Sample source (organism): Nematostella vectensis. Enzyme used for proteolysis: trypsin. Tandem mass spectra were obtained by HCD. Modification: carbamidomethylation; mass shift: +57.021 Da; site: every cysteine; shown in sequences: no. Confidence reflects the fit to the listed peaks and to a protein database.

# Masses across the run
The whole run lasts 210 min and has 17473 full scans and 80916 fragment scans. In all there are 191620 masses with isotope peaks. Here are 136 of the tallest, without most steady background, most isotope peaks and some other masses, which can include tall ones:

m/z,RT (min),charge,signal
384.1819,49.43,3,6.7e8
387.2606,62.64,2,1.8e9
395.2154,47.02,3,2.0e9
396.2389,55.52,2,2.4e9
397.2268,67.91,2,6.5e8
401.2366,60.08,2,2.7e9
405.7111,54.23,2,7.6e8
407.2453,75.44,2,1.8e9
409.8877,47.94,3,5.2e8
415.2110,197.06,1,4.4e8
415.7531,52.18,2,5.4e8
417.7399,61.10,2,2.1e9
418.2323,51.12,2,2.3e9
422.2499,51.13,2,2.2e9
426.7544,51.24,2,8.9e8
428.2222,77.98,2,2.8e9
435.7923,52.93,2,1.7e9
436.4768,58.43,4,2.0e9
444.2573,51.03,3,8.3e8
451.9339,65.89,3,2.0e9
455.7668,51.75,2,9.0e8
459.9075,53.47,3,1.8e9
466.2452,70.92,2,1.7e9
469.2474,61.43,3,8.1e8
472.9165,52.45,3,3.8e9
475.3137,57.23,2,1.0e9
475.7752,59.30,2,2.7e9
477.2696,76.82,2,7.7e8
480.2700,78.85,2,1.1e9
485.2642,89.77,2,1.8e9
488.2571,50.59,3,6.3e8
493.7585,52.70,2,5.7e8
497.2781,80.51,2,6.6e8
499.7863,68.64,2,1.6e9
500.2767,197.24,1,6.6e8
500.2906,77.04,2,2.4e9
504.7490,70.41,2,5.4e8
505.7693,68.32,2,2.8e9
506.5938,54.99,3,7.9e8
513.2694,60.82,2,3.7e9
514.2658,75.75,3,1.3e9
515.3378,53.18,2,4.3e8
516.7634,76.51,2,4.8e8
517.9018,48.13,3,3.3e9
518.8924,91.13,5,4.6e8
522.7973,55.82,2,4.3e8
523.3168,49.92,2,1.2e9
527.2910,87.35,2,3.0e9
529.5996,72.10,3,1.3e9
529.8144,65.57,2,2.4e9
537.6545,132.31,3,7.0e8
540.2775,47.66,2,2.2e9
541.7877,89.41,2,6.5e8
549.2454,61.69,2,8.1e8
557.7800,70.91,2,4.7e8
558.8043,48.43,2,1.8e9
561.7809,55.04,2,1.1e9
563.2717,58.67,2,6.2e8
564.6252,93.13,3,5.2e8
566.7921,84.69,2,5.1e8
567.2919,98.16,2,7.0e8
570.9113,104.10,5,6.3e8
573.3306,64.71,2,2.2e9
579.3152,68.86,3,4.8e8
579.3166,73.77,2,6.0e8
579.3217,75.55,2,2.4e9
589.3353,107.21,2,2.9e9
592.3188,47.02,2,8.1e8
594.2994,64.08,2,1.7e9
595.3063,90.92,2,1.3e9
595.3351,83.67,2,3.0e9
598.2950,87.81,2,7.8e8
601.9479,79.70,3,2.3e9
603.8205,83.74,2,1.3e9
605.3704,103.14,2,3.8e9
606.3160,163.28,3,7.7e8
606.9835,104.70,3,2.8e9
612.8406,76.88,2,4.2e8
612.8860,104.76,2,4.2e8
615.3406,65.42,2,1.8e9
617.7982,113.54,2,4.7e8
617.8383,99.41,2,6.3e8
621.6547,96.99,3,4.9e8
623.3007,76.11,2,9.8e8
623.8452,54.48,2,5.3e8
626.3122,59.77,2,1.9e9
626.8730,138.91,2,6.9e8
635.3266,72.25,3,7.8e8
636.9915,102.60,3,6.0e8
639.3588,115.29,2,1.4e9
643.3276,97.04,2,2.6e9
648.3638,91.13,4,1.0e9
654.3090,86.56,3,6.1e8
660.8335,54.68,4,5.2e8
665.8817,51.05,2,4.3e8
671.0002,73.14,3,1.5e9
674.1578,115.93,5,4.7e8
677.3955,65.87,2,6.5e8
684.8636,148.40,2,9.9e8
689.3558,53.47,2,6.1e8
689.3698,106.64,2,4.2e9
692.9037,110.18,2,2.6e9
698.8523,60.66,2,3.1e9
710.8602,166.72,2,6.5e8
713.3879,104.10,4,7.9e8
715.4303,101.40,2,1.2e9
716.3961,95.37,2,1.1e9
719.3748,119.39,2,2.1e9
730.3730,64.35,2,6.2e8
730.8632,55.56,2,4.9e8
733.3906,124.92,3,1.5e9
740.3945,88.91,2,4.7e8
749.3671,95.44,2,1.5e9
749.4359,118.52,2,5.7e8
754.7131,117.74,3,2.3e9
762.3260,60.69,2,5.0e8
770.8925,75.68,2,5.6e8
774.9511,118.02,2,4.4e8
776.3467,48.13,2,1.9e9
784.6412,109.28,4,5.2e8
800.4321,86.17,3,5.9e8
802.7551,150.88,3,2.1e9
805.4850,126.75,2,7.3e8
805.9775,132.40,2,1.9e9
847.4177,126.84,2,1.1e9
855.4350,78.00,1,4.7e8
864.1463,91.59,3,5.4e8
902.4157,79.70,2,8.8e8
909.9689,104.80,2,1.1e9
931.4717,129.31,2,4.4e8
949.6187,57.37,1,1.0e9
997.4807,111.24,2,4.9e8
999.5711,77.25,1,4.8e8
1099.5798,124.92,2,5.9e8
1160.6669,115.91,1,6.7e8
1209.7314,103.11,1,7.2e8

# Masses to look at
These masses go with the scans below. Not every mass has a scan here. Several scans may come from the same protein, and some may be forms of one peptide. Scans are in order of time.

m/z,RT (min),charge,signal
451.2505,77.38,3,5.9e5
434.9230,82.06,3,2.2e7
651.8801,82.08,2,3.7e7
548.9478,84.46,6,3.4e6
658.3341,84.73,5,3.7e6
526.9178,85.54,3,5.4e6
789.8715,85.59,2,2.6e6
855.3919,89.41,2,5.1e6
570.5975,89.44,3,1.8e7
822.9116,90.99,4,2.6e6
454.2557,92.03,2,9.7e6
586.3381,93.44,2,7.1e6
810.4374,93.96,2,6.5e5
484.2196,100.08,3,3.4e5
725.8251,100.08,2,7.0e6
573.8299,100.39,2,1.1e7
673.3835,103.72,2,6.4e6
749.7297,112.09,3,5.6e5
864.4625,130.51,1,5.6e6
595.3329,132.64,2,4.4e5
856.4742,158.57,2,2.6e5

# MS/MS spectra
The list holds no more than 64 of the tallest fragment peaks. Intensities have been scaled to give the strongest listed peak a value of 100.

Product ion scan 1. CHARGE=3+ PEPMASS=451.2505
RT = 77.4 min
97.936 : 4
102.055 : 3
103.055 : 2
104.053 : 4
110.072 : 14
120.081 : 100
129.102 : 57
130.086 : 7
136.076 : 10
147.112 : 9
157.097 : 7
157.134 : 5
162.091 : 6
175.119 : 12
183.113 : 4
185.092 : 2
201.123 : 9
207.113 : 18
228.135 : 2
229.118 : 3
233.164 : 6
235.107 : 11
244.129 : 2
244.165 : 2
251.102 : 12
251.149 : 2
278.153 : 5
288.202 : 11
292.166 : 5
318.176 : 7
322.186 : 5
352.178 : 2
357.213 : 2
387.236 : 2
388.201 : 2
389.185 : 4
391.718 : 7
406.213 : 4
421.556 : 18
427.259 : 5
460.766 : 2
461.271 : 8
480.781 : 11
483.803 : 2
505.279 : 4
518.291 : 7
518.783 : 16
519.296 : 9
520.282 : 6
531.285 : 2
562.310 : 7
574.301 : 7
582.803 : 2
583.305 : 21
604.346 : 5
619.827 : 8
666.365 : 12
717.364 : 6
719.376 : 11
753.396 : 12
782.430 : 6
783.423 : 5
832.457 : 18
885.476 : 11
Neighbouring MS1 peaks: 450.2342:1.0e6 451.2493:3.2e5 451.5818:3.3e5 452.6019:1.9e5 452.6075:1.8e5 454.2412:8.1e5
Suggested sequence: IDYKLDVVQMK
Confidence in the match: high, 90%
Alternative assignments: none found
Source protein: Fibrillar collagen NC1 domain-containing protein (NEMVEDRAFT_v1g80945, A7RG67)
Peak annotations: 104.053 (imm(M)), 129.102 (y1-H2O), 130.086 (y1-NH3), 136.076 (imm(Y)), 147.112 (y1), 201.123 (a2), 229.118 (b2), 278.153 (y2), 357.213 (internal-KLD), 388.201 (y3-H2O), 389.185 (y3-NH3), 406.213 (y3), 480.781 (y8(2+)), 505.279 (y4), 520.282 (b4), 562.310 (y9(2+)), 604.346 (y5), 619.827 (y10(2+)), 719.376 (y6), 832.457 (y7)

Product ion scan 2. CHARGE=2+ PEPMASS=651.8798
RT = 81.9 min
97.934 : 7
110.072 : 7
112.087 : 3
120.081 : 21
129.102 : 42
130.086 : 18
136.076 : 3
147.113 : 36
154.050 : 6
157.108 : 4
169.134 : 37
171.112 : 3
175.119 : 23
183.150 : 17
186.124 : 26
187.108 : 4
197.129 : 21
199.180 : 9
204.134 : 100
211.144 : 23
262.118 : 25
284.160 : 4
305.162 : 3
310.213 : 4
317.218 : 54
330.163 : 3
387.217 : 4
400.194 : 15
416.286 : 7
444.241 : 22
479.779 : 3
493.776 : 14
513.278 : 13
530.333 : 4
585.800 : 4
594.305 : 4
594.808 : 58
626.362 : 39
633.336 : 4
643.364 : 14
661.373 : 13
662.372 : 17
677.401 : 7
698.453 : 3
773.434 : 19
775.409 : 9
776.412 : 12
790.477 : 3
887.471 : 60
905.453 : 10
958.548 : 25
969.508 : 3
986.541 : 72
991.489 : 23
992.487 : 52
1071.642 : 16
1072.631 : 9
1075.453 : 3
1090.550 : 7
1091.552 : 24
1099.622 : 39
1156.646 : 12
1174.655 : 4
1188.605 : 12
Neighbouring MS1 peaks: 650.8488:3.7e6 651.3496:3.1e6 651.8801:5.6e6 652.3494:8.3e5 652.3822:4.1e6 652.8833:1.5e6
Suggested sequence: RQDIIFNVIGK
Confidence in the match: very high, 99%
Alternative assignments: none found
Source protein: VWFA domain-containing protein (NEMVEDRAFT_v1g225879, A8DW18)
Peak annotations: 112.087 (imm(R-NH3)), 120.081 (imm(F)), 129.102 (y1-H2O), 130.086 (y1-NH3), 147.113 (y1), 171.112 (internal-IG), 186.124 (y2-H2O), 187.108 (y2-NH3), 204.134 (y2), 262.118 (internal-FN), 317.218 (y3), 387.217 (b6(2+)), 400.194 (b3), 416.286 (y4), 444.241 (b7(2+)), 493.776 (b8(2+)), 513.278 (b4), 530.333 (y5), 626.362 (b5), 643.364 (prec-NH3(2+)), 677.401 (y6), 773.434 (b6), 790.477 (y7), 887.471 (b7), 958.548 (a8), 969.508 (b8-NH3), 986.541 (b8), 1099.622 (b9), 1156.646 (b10)

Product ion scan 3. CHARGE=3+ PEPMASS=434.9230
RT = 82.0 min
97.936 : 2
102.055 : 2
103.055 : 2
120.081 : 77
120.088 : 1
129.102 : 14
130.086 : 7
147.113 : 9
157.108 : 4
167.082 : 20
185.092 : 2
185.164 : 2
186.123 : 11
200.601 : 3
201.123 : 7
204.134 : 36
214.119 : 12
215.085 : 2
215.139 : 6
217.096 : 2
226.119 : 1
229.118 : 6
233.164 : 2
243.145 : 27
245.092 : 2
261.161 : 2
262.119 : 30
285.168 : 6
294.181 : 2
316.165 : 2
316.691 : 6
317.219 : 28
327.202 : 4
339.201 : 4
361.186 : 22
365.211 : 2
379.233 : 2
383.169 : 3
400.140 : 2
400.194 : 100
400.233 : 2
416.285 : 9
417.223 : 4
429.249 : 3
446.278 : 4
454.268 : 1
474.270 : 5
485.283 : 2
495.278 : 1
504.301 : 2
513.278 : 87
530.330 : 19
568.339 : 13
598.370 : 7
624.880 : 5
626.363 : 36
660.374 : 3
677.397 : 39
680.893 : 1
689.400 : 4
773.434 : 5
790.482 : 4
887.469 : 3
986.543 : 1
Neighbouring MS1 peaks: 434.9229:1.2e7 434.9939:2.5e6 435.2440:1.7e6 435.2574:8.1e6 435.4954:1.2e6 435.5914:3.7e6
The same neutral mass as scan 2, at another charge and at about the same time. The peaks in common include that scan's b8, y1, y2, y3, y4, y5, y6 and y7.
Suggested sequence: RQDIIFNVIGK
Confidence in the match: very high, 99%
Alternative assignments: none found
Source protein: VWFA domain-containing protein (NEMVEDRAFT_v1g225879, A8DW18)
Peak annotations: 120.081 (imm(F)), 129.102 (y1-H2O), 130.086 (y1-NH3), 147.113 (y1), 186.123 (y2-H2O), 200.601 (b3(2+)), 201.123 (internal-DI-CO), 204.134 (y2), 214.119 (internal-NV), 229.118 (internal-DI), 233.164 (internal-IF-CO), 261.161 (internal-IF), 262.119 (internal-FN), 285.168 (b2), 317.219 (y3), 327.202 (internal-NVI), 339.201 (y6(2+)), 361.186 (internal-FNV), 383.169 (b3-NH3), 400.194 (b3), 416.285 (y4), 429.249 (prec-NH3(3+)), 474.270 (internal-IFNV), 485.283 (a4), 513.278 (b4), 530.330 (y5), 598.370 (a5), 626.363 (b5), 660.374 (y6-NH3), 677.397 (y6), 773.434 (b6), 790.482 (y7), 887.469 (b7), 986.543 (b8)

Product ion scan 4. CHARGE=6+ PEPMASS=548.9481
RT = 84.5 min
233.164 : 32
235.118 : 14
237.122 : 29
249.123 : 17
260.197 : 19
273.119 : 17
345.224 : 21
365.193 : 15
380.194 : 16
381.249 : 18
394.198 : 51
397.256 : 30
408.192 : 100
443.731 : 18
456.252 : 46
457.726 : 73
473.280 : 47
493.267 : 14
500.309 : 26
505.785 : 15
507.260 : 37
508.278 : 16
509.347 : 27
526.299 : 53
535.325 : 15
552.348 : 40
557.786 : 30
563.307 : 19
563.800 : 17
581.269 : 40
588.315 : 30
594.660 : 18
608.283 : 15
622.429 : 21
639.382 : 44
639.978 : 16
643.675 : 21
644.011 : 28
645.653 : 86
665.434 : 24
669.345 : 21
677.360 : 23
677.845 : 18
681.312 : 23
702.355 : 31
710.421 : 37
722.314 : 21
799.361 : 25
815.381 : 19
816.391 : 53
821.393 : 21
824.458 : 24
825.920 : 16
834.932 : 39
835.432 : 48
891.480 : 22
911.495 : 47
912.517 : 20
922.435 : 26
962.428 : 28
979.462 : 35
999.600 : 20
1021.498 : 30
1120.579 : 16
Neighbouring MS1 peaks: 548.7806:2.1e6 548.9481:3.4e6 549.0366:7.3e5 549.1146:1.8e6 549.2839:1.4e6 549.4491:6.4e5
Suggested sequence: GAVHSEPHVVTVNGQHLGDVEDVSNAIEHLK picked at isotope +1
Confidence in the match: high, 85%
Alternative assignments: GAVHSEPHVVTVN[Deamidated]GQHLGDVEDVSNAIEHLK (very low, 10%)
A deamidated peptide is hard to tell from a heavier isotope of the unmodified one.
Source protein: VWFA domain-containing protein (NEMVEDRAFT_v1g225879, A8DW18)
Peak annotations (top candidate): 235.118 (internal-PH), 260.197 (y2), 273.119 (internal-SNA), 365.193 (b4), 380.194 (internal-IEH), 397.256 (y3), 408.192 (b8(2+)), 456.252 (y8(2+)), 457.726 (b9(2+)), 505.785 (y9(2+)), 507.260 (b10(2+)), 526.299 (y4), 557.786 (b11(2+)), 581.269 (b6), 639.382 (y5), 645.653 (b19(3+)), 677.360 (y12(2+)), 710.421 (y6), 815.381 (b8), 816.391 (b8+i), 824.458 (y7), 911.495 (y8)

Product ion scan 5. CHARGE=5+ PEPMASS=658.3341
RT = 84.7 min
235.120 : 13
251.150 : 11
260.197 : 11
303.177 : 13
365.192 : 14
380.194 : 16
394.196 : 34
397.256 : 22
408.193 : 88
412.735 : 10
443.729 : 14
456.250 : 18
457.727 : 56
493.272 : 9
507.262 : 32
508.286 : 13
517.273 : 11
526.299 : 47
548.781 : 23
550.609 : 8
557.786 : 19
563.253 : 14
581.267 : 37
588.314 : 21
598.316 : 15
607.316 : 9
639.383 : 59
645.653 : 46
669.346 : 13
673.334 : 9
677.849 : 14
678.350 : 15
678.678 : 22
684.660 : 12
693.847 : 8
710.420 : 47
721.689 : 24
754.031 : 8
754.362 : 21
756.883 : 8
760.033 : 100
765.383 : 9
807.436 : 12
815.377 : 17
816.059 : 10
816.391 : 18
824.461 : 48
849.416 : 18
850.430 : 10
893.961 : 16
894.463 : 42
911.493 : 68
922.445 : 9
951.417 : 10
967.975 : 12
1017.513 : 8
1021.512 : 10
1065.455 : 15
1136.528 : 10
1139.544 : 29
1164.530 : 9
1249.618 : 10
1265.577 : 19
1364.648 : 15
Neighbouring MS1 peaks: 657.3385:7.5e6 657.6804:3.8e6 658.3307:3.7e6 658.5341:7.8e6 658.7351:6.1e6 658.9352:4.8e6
Suggested sequence: GAVHSEPHVVTVNGQHLGDVEDVSNAIEHLK
Confidence in the match: very high, 99%
Alternative assignments: none found
Source protein: VWFA domain-containing protein (NEMVEDRAFT_v1g225879, A8DW18)
Peak annotations: 235.120 (internal-PH), 251.150 (internal-HL), 260.197 (y2), 365.192 (b4), 380.194 (internal-IEH), 397.256 (y3), 408.193 (b8(2+)), 412.735 (y7(2+)), 456.250 (y8(2+)), 457.727 (b9(2+)), 507.262 (b10(2+)), 508.286 (y4-H2O), 526.299 (y4), 548.781 (b11-H2O(2+)), 550.609 (b16(3+)), 557.786 (b11(2+)), 563.253 (b6-H2O), 581.267 (b6), 598.316 (b12-H2O(2+)), 607.316 (b12(2+)), 639.383 (y5), 645.653 (b19(3+)), 678.678 (b20(3+)), 710.420 (y6), 721.689 (b21(3+)), 756.883 (b15(2+)), 760.033 (b22(3+)), 807.436 (y7-NH3), 815.377 (b8), 824.461 (y7), 894.463 (y8-NH3), 911.493 (y8), 967.975 (b19(2+)), 1017.513 (b20(2+)), 1139.544 (b22(2+))

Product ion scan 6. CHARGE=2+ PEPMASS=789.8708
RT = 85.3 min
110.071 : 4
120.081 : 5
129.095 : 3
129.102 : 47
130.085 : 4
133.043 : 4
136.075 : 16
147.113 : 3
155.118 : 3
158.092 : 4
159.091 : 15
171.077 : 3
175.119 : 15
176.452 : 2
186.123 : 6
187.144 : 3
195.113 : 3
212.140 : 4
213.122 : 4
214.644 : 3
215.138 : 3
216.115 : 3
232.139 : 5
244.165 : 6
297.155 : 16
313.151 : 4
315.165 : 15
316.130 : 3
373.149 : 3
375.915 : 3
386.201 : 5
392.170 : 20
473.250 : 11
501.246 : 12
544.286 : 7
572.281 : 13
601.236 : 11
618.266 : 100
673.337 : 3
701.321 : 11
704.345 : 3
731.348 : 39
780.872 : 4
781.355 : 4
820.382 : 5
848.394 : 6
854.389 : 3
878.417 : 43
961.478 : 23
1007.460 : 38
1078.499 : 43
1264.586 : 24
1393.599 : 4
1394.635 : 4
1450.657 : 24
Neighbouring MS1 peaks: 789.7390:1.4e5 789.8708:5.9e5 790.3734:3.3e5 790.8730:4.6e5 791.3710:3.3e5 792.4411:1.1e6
Suggested sequence: KGEWAEFLPECGR
Confidence in the match: very high, 99%
Alternative assignments: none found
Source protein: VWFA domain-containing protein (NEMVEDRAFT_v1g225879, A8DW18)
Peak annotations: 120.081 (imm(F)), 133.043 (imm(C(cam))), 158.092 (y1-NH3), 159.091 (imm(W)), 175.119 (y1), 186.123 (b2), 232.139 (y2), 297.155 (b3-H2O), 315.165 (b3), 316.130 (internal-EW), 373.149 (internal-GEW), 392.170 (y3), 473.250 (a4), 501.246 (b4), 544.286 (a5), 572.281 (b5), 601.236 (y5-NH3), 618.266 (y5), 701.321 (b6), 731.348 (y6), 780.872 (prec-H2O(2+)), 781.355 (prec-NH3(2+)), 848.394 (b7), 878.417 (y7), 961.478 (b8), 1007.460 (y8), 1078.499 (y9), 1264.586 (y10), 1450.657 (y12)

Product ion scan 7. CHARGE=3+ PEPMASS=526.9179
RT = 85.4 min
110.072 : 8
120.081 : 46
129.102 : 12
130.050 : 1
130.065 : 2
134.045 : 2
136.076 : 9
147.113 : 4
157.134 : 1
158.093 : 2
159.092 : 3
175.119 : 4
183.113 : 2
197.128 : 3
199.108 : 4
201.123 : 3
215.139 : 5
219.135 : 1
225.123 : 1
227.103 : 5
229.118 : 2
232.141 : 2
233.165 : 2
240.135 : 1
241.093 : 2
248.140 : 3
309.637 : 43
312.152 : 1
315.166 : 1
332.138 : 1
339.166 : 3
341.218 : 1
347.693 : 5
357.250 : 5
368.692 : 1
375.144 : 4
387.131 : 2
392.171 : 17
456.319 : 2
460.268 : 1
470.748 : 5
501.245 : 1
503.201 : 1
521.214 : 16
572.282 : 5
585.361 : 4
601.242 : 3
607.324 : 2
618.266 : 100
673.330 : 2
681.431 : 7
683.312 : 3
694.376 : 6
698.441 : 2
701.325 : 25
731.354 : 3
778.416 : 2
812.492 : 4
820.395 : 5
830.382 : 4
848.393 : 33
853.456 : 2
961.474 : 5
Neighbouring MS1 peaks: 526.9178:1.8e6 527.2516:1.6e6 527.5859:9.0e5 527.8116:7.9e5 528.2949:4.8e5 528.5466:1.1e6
Same neutral mass as scan 6, at another charge and at about the same time. The peaks in common include that scan's b6, b7, b8, y1, y2, y3, y5 and y6.
Suggested sequence: KGEWAEFLPECGR
Confidence in the match: very high, 99%
Alternative assignments: none found
Source protein: VWFA domain-containing protein (NEMVEDRAFT_v1g225879, A8DW18)
Peak annotations: 120.081 (imm(F)), 158.093 (y1-NH3), 159.092 (imm(W)), 175.119 (y1), 199.108 (internal-PE-CO), 227.103 (internal-PE), 232.141 (y2), 309.637 (y5(2+)), 315.166 (b3), 375.144 (y3-NH3), 387.131 (internal-PEC), 392.171 (y3), 501.245 (b4), 503.201 (y4-H2O), 521.214 (y4), 572.282 (b5), 601.242 (y5-NH3), 618.266 (y5), 673.330 (a6), 683.312 (b6-H2O), 701.325 (b6), 731.354 (y6), 820.395 (a7), 830.382 (b7-H2O), 848.393 (b7), 961.474 (b8)

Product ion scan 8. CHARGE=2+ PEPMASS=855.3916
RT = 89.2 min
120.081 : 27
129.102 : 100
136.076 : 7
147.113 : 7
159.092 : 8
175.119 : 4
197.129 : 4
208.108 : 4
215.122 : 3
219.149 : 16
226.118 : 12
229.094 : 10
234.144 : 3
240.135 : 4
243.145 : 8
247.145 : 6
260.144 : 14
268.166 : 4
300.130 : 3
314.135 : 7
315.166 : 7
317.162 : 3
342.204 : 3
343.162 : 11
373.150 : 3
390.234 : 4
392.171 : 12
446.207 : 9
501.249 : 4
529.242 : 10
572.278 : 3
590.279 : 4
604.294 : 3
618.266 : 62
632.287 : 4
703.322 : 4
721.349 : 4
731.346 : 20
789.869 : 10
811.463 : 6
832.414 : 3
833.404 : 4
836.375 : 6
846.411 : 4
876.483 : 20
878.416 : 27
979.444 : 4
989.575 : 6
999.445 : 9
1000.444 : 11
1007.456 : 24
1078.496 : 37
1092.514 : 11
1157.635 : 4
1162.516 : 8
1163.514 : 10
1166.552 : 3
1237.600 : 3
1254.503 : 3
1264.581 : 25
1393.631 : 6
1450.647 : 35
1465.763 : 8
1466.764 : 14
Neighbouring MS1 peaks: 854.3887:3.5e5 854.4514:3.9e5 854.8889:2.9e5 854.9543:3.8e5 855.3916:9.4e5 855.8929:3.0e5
Against scan 7, the neutral mass is about 131.04 Da heavier. Recurring here: scan 7's y1, y3, y5 and y6. Moved by the same mass: scan 7's b3 to 446.207 (b4 here), b4 to 632.287 (b5 here), b5 to 703.322 (b6 here), b7 to 979.444 (b8 here), b8 to 1092.514 (b9 here).
Suggested sequence: MKGEWAEFLPECGR
Confidence in the match: very high, 99%
Alternative assignments: none found
Source protein: VWFA domain-containing protein (NEMVEDRAFT_v1g225879, A8DW18)
Peak annotations: 120.081 (imm(F)), 159.092 (imm(W)), 175.119 (y1), 260.144 (b2), 315.166 (internal-KGE), 317.162 (b3), 373.150 (internal-GEW), 392.171 (y3), 446.207 (b4), 501.249 (internal-KGEW), 604.294 (a5), 618.266 (y5), 632.287 (b5), 703.322 (b6), 731.346 (y6), 789.869 (y13(2+)), 878.416 (y7), 979.444 (b8), 1007.456 (y8), 1078.496 (y9), 1092.514 (b9), 1264.581 (y10), 1393.631 (y11), 1450.647 (y12)

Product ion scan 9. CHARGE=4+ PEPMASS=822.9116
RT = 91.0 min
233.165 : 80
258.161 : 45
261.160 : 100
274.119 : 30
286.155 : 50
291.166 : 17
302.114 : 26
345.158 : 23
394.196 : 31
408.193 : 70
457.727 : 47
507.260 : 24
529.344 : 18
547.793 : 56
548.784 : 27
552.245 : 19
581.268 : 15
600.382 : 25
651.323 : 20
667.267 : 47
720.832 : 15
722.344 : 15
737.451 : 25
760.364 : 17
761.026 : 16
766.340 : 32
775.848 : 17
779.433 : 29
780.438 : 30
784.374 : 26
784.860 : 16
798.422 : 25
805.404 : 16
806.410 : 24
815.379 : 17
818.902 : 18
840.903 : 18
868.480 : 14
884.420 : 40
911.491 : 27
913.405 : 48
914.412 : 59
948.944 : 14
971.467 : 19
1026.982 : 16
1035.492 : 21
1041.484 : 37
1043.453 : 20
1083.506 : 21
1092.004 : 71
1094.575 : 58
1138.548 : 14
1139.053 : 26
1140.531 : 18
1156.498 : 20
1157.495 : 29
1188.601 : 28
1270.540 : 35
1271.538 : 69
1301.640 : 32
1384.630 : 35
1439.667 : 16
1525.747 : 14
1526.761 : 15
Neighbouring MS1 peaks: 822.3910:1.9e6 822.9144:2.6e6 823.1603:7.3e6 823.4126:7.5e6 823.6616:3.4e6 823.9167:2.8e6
Suggested sequence: GAVHSEPHVVTVN[Deamidated]GQHLGDVEDVSNAIEHLK
Confidence in the match: low, 50%
Alternative assignments: none found
Source protein: VWFA domain-containing protein (NEMVEDRAFT_v1g225879, A8DW18), if the peptide is right
Peak annotations: 408.193 (b8(2+)), 457.727 (b9(2+)), 507.260 (b10(2+)), 548.784 (b11-H2O(2+)), 581.268 (b6), 760.364 (b22(3+)), 815.379 (b8), 911.491 (y8), 1525.747 (y14), 1526.761 (y14+i)

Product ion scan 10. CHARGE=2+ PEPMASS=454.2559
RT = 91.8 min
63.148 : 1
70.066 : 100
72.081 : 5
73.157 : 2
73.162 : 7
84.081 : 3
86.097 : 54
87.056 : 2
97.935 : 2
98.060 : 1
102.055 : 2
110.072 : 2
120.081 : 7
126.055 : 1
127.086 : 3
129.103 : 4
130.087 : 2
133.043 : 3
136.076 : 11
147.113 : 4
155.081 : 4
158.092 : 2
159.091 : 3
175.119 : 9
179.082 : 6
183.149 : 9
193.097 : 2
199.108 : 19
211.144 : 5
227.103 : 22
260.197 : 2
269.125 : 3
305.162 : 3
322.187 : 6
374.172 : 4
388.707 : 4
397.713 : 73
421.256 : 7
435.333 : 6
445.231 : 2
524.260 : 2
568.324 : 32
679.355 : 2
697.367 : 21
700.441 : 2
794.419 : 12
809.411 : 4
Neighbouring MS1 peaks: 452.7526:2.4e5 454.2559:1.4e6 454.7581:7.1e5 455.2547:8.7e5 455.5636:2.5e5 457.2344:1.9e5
Suggested sequence: LPEFVFR
Confidence in the match: very high, 98%
Alternative assignments: none found
Source protein: VWFA domain-containing protein (NEMVEDRAFT_v1g225879, A8DW18)
Peak annotations: 70.066 (imm(P)), 72.081 (imm(V)), 86.097 (imm(L/I)), 102.055 (imm(E)), 120.081 (imm(F)), 158.092 (y1-NH3), 175.119 (y1), 183.149 (a2), 199.108 (internal-PE-CO), 211.144 (b2), 227.103 (internal-PE), 305.162 (y2-NH3), 322.187 (y2), 374.172 (internal-PEF), 388.707 (y6-H2O(2+)), 397.713 (y6(2+)), 421.256 (y3), 568.324 (y4), 679.355 (y5-H2O), 697.367 (y5), 794.419 (y6)

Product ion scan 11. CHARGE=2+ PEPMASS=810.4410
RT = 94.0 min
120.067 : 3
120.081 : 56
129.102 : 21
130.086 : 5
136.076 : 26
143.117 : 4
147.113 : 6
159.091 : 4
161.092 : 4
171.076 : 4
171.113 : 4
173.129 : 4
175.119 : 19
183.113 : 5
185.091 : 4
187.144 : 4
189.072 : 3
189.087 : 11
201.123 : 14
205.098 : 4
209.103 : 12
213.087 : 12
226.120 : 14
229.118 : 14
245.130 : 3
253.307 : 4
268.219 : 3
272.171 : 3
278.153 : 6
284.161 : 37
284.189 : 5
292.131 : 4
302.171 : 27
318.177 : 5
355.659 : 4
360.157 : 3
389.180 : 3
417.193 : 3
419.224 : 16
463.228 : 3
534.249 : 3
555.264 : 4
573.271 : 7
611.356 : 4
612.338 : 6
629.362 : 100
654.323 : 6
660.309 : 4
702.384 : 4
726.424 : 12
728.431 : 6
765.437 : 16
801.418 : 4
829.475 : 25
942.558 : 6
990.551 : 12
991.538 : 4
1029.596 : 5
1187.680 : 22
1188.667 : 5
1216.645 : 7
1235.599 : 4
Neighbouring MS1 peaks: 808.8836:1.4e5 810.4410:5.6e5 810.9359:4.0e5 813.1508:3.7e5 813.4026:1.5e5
Suggested sequence: TSLMGTSLTVPITNGK
Confidence in the match: very high, 99%
Alternative assignments: none found
Source protein: Uncharacterized protein (NEMVEDRAFT_v1g136349, A7SX60)
Peak annotations: 129.102 (y1-H2O), 130.086 (y1-NH3), 147.113 (y1), 161.092 (a2), 171.076 (b2-H2O), 173.129 (internal-SL-CO), 183.113 (internal-SL-H2O), 189.087 (b2), 201.123 (internal-SL), 245.130 (internal-LM), 284.161 (b3-H2O), 302.171 (b3), 318.177 (y3), 419.224 (y4), 573.271 (b6-H2O), 611.356 (y6-H2O), 612.338 (y6-NH3), 629.362 (y6), 660.309 (b7-H2O), 728.431 (y7), 829.475 (y8), 942.558 (y9), 1029.596 (y10)

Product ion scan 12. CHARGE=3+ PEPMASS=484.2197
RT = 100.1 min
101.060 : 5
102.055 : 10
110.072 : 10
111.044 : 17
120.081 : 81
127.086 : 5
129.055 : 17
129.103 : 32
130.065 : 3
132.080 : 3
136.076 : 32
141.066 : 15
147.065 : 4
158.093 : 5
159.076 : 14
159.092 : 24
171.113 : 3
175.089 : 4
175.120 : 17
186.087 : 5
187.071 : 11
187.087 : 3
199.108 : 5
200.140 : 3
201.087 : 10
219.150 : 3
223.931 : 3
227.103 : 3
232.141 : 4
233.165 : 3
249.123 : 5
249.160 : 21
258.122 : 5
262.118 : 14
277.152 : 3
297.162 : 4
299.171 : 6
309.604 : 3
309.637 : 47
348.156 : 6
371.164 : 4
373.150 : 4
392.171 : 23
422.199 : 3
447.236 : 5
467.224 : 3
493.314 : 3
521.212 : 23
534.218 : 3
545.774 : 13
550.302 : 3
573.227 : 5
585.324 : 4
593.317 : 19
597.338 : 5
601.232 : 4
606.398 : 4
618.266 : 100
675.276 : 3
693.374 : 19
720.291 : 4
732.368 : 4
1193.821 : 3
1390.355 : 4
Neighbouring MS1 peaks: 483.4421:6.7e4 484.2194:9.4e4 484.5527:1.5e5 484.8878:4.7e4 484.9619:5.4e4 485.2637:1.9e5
Compared with scan 6, the neutral mass is about 128.09 Da lighter. Shared peaks include scan 6's y1, y2, y3 and y5. Shifted by that mass: that scan's b3 to 187.071 (b2 here), b4 to 373.150 (b3 here), b6 to 573.227 (b5 here).
Suggested sequence: GEWAEFLPECGR
Confidence in the match: very high, 99%
Alternative assignments: none found
Source protein: VWFA domain-containing protein (NEMVEDRAFT_v1g225879, A8DW18)
Peak annotations: 102.055 (imm(E)), 120.081 (imm(F)), 158.093 (y1-NH3), 159.076 (a2), 159.092 (imm(W)), 175.120 (y1), 187.071 (b2), 199.108 (internal-PE-CO), 201.087 (internal-AE), 227.103 (internal-PE), 232.141 (y2), 258.122 (internal-WA), 309.637 (y5(2+)), 348.156 (internal-AEF), 373.150 (b3), 392.171 (y3), 422.199 (y10(3+)), 521.212 (y4), 573.227 (b5), 618.266 (y5)

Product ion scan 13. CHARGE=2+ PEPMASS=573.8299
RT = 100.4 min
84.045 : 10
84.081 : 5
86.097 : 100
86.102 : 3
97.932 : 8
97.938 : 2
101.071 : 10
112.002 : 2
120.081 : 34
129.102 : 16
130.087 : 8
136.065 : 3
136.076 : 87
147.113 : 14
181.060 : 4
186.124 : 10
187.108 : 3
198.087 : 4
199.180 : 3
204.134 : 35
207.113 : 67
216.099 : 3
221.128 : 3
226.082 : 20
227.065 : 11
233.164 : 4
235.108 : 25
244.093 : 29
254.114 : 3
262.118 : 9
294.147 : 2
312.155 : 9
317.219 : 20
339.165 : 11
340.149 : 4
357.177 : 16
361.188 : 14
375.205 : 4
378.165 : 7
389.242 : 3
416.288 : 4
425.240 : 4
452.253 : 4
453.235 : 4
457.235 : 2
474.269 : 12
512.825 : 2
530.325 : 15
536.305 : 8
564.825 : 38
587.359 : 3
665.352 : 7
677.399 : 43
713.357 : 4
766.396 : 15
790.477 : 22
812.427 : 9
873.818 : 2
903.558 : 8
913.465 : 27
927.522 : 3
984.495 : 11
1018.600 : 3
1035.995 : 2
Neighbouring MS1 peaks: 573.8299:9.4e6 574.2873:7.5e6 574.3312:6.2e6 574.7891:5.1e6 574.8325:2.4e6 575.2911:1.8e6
Relative to scan 2, the neutral mass is about 156.10 Da lighter. The peaks in common include that scan's y1, y2, y3, y4, y5, y6 and y7. Moved by the same mass: that scan's b3 to 244.093 (b2 here), b4 to 357.177 (b3 here).
Suggested sequence: QDIIFNVIGK
Confidence in the match: very high, 99%
Alternative assignments: none found
Source protein: VWFA domain-containing protein (NEMVEDRAFT_v1g225879, A8DW18)
Peak annotations: 84.045 (imm(Q-NH3)), 84.081 (imm(K-NH3)), 86.097 (imm(L/I)), 101.071 (a1), 120.081 (imm(F)), 129.102 (y1-H2O), 130.087 (y1-NH3), 147.113 (y1), 186.124 (y2-H2O), 187.108 (y2-NH3), 204.134 (y2), 216.099 (a2), 226.082 (b2-H2O), 227.065 (b2-NH3), 244.093 (b2), 262.118 (internal-FN), 317.219 (y3), 339.165 (b3-H2O), 340.149 (b3-NH3), 357.177 (b3), 361.188 (internal-FNV), 375.205 (internal-IFN), 416.288 (y4), 452.253 (b4-H2O), 453.235 (b4-NH3), 474.269 (internal-IFNV), 530.325 (y5), 564.825 (prec-H2O(2+)), 677.399 (y6), 713.357 (b6-H2O), 790.477 (y7), 812.427 (b7-H2O), 1018.600 (y9)

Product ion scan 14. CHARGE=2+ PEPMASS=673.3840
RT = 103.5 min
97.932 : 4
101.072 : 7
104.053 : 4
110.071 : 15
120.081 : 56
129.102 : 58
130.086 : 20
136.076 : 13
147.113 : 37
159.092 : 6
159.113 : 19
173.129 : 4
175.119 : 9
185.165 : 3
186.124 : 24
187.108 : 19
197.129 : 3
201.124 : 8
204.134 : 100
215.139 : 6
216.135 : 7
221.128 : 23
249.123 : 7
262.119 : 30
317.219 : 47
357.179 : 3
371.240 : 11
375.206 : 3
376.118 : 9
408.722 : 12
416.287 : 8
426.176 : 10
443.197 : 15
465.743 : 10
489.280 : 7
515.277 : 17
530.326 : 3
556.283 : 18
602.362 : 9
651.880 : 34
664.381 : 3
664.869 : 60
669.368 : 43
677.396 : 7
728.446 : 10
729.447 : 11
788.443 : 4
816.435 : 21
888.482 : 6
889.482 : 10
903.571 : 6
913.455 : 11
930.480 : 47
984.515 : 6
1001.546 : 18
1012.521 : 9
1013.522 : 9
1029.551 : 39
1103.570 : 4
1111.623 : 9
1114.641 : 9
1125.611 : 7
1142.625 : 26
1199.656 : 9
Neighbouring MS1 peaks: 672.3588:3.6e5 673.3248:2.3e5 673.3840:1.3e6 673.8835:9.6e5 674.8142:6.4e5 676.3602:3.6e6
Relative to scan 3, this peptide measures about 43.01 Da heavier. Shared peaks include that scan's y1, y2, y3, y4, y5 and y6. Moved by the same mass: scan 3's b3 to 443.197, b4 to 556.283, b5 to 669.368, b6 to 816.435, b7 to 930.480.
Suggested sequence: [Carbamyl]-RQDIIFNVIGK
Confidence in the match: moderate, 65%
Alternative assignments: none found
Source protein: VWFA domain-containing protein (NEMVEDRAFT_v1g225879, A8DW18), if the peptide is right
Peak annotations: 101.072 (imm(Q)), 120.081 (imm(F)), 129.102 (y1-H2O), 130.086 (y1-NH3), 147.113 (y1), 186.124 (y2-H2O), 187.108 (y2-NH3), 204.134 (y2), 262.119 (internal-FN), 317.219 (y3), 357.179 (internal-QDI), 375.206 (internal-IFN), 408.722 (b6(2+)), 416.287 (y4), 426.176 (b3-NH3), 443.197 (b3), 465.743 (b7(2+)), 515.277 (b8(2+)), 530.326 (y5), 556.283 (b4), 664.381 (prec-H2O(2+)), 664.869 (prec-NH3(2+)), 669.368 (b5), 677.396 (y6), 788.443 (a6), 816.435 (b6), 903.571 (y8), 913.455 (b7-NH3), 930.480 (b7), 1001.546 (a8), 1012.521 (b8-NH3), 1013.522 (b8-NH3+i), 1029.551 (b8), 1114.641 (a9), 1125.611 (b9-NH3), 1142.625 (b9), 1199.656 (b10)

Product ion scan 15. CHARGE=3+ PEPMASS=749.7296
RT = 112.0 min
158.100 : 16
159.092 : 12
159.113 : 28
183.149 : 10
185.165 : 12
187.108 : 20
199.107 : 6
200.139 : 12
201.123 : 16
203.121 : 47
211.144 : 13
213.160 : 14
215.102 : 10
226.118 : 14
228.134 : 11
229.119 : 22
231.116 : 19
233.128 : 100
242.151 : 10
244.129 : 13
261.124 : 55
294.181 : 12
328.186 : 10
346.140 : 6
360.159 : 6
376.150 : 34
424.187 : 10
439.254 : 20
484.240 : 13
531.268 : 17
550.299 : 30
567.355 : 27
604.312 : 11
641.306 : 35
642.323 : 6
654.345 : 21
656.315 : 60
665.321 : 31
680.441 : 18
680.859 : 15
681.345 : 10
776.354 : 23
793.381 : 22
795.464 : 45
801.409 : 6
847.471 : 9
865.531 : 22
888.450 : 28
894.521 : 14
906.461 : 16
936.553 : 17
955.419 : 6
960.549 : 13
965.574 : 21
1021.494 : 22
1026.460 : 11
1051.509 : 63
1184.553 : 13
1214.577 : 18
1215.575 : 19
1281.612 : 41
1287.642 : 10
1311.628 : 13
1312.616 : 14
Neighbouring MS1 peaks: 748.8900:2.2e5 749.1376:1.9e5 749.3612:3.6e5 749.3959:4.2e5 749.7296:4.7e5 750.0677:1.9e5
Suggested sequence: DKLPIIDVAPYDLQDGAQFK picked at isotope +1
Confidence in the match: very high, 99%
Alternative assignments: none found
Source protein: Fibrillar collagen NC1 domain-containing protein (NEMVEDRAFT_v1g80945, A7RG67)
Peak annotations: 226.118 (b2-H2O), 244.129 (b2), 294.181 (y2), 328.186 (internal-IDV), 376.150 (internal-PYD), 439.254 (b8-NH3(2+)), 550.299 (y5), 567.355 (b5), 641.306 (y11(2+)), 665.321 (y6), 680.441 (b6), 776.354 (y7-NH3), 793.381 (y7), 795.464 (b7), 888.450 (y8-H2O), 894.521 (b8), 906.461 (y8), 965.574 (b9), 1021.494 (y9), 1184.553 (y10), 1281.612 (y11)

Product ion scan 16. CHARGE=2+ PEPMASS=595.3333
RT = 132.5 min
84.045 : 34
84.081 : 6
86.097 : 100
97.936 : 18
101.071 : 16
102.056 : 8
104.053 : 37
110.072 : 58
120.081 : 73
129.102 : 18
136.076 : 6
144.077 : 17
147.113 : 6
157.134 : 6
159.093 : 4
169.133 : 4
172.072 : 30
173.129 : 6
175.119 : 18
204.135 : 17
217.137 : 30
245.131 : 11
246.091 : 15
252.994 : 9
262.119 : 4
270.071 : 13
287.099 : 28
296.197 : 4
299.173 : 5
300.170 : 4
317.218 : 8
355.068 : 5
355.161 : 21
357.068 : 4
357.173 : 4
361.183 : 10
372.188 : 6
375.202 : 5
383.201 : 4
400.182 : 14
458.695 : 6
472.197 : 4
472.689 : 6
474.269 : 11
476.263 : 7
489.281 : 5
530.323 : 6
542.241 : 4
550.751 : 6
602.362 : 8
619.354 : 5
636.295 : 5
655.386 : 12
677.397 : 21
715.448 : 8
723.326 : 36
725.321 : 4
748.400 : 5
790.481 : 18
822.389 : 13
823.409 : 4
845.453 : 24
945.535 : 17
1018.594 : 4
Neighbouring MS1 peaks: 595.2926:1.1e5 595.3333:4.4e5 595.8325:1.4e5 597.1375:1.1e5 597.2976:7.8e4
Compared with scan 13, the neutral mass is about 43.01 Da heavier. The peaks in common include scan 13's y1, y2, y3, y6, y7 and y9. Moved by the same mass: scan 13's b2 to 287.099, b3 to 400.182.
Suggested sequence: [Carbamyl]-QDIIFNVIGK
Confidence in the match: high, 90%
Alternative assignments: none found
Source protein: VWFA domain-containing protein (NEMVEDRAFT_v1g225879, A8DW18)
Peak annotations: 84.045 (imm(Q-NH3)), 84.081 (imm(K-NH3)), 86.097 (imm(L/I)), 101.071 (imm(Q)), 120.081 (imm(F)), 129.102 (y1-H2O), 144.077 (a1), 147.113 (y1), 172.072 (b1), 204.135 (y2), 270.071 (b2-NH3), 287.099 (b2), 317.218 (y3), 372.188 (a3), 375.202 (internal-IFN), 400.182 (b3), 474.269 (internal-IFNV), 677.397 (y6), 790.481 (y7), 1018.594 (y9)

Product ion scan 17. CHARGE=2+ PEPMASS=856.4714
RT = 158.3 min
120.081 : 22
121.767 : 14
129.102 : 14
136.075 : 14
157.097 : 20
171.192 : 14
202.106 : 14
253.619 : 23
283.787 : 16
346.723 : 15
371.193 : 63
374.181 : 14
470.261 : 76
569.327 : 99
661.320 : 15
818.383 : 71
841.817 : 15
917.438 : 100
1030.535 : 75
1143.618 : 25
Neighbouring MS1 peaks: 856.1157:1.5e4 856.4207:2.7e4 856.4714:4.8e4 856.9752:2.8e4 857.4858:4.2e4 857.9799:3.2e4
Suggested sequence: [Carbamyl]-LVDVVLIVPETQGMR
Confidence in the match: high, 90%
Alternative assignments: none found
Source protein: VWFA domain-containing protein (NEMVEDRAFT_v1g225879, A8DW18)
Peak annotations: 129.102 (a1), 157.097 (b1), 371.193 (b3), 470.261 (b4), 569.327 (b5), 818.383 (y7), 1030.535 (y9), 1143.618 (y10)

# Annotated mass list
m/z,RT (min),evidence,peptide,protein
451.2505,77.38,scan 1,IDYKLDVVQMK,Fibrillar collagen NC1 domain-containing protein (A7RG67)
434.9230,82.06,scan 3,RQDIIFNVIGK,VWFA domain-containing protein (A8DW18)
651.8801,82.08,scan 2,RQDIIFNVIGK,VWFA domain-containing protein (A8DW18)
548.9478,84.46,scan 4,GAVHSEPHVVTVNGQHLGDVEDVSNAIEHLK picked at isotope +1,VWFA domain-containing protein (A8DW18)
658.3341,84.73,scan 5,GAVHSEPHVVTVNGQHLGDVEDVSNAIEHLK,VWFA domain-containing protein (A8DW18)
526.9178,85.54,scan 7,KGEWAEFLPECGR,VWFA domain-containing protein (A8DW18)
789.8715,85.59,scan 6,KGEWAEFLPECGR,VWFA domain-containing protein (A8DW18)
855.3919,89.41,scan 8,MKGEWAEFLPECGR,VWFA domain-containing protein (A8DW18)
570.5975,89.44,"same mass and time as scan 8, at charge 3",MKGEWAEFLPECGR,VWFA domain-containing protein (A8DW18)
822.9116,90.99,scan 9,GAVHSEPHVVTVN[Deamidated]GQHLGDVEDVSNAIEHLK (only a guess),"VWFA domain-containing protein (A8DW18), if the peptide is right"
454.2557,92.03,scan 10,LPEFVFR,VWFA domain-containing protein (A8DW18)
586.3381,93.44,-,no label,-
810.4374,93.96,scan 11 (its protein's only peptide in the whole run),TSLMGTSLTVPITNGK,Uncharacterized protein (A7SX60) (rests on one peptide)
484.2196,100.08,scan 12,GEWAEFLPECGR,VWFA domain-containing protein (A8DW18)
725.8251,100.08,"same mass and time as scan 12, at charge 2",GEWAEFLPECGR,VWFA domain-containing protein (A8DW18)
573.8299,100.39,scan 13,QDIIFNVIGK,VWFA domain-containing protein (A8DW18)
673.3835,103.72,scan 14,[Carbamyl]-RQDIIFNVIGK (uncertain),"VWFA domain-containing protein (A8DW18), if the peptide is right"
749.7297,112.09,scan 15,DKLPIIDVAPYDLQDGAQFK picked at isotope +1,Fibrillar collagen NC1 domain-containing protein (A7RG67)
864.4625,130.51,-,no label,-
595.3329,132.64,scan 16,[Carbamyl]-QDIIFNVIGK,VWFA domain-containing protein (A8DW18)
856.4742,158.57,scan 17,[Carbamyl]-LVDVVLIVPETQGMR,VWFA domain-containing protein (A8DW18)

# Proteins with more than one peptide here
- Scans 1 and 15: 2 peptides of Fibrillar collagen NC1 domain-containing protein (NEMVEDRAFT_v1g80945, A7RG67). These scans cover residues 525-535 and 603-622 of its 631 residues.
- Scans 2, 3, 4, 5, 6, 7, 8, 10, 12, 13, 16 and 17: 8 peptides of VWFA domain-containing protein (NEMVEDRAFT_v1g225879, A8DW18). These scans cover residues 16-29, 46-60, 66-72, 93-123 and 180-190 of its 219 residues. Scans 9 and 14 may belong here too.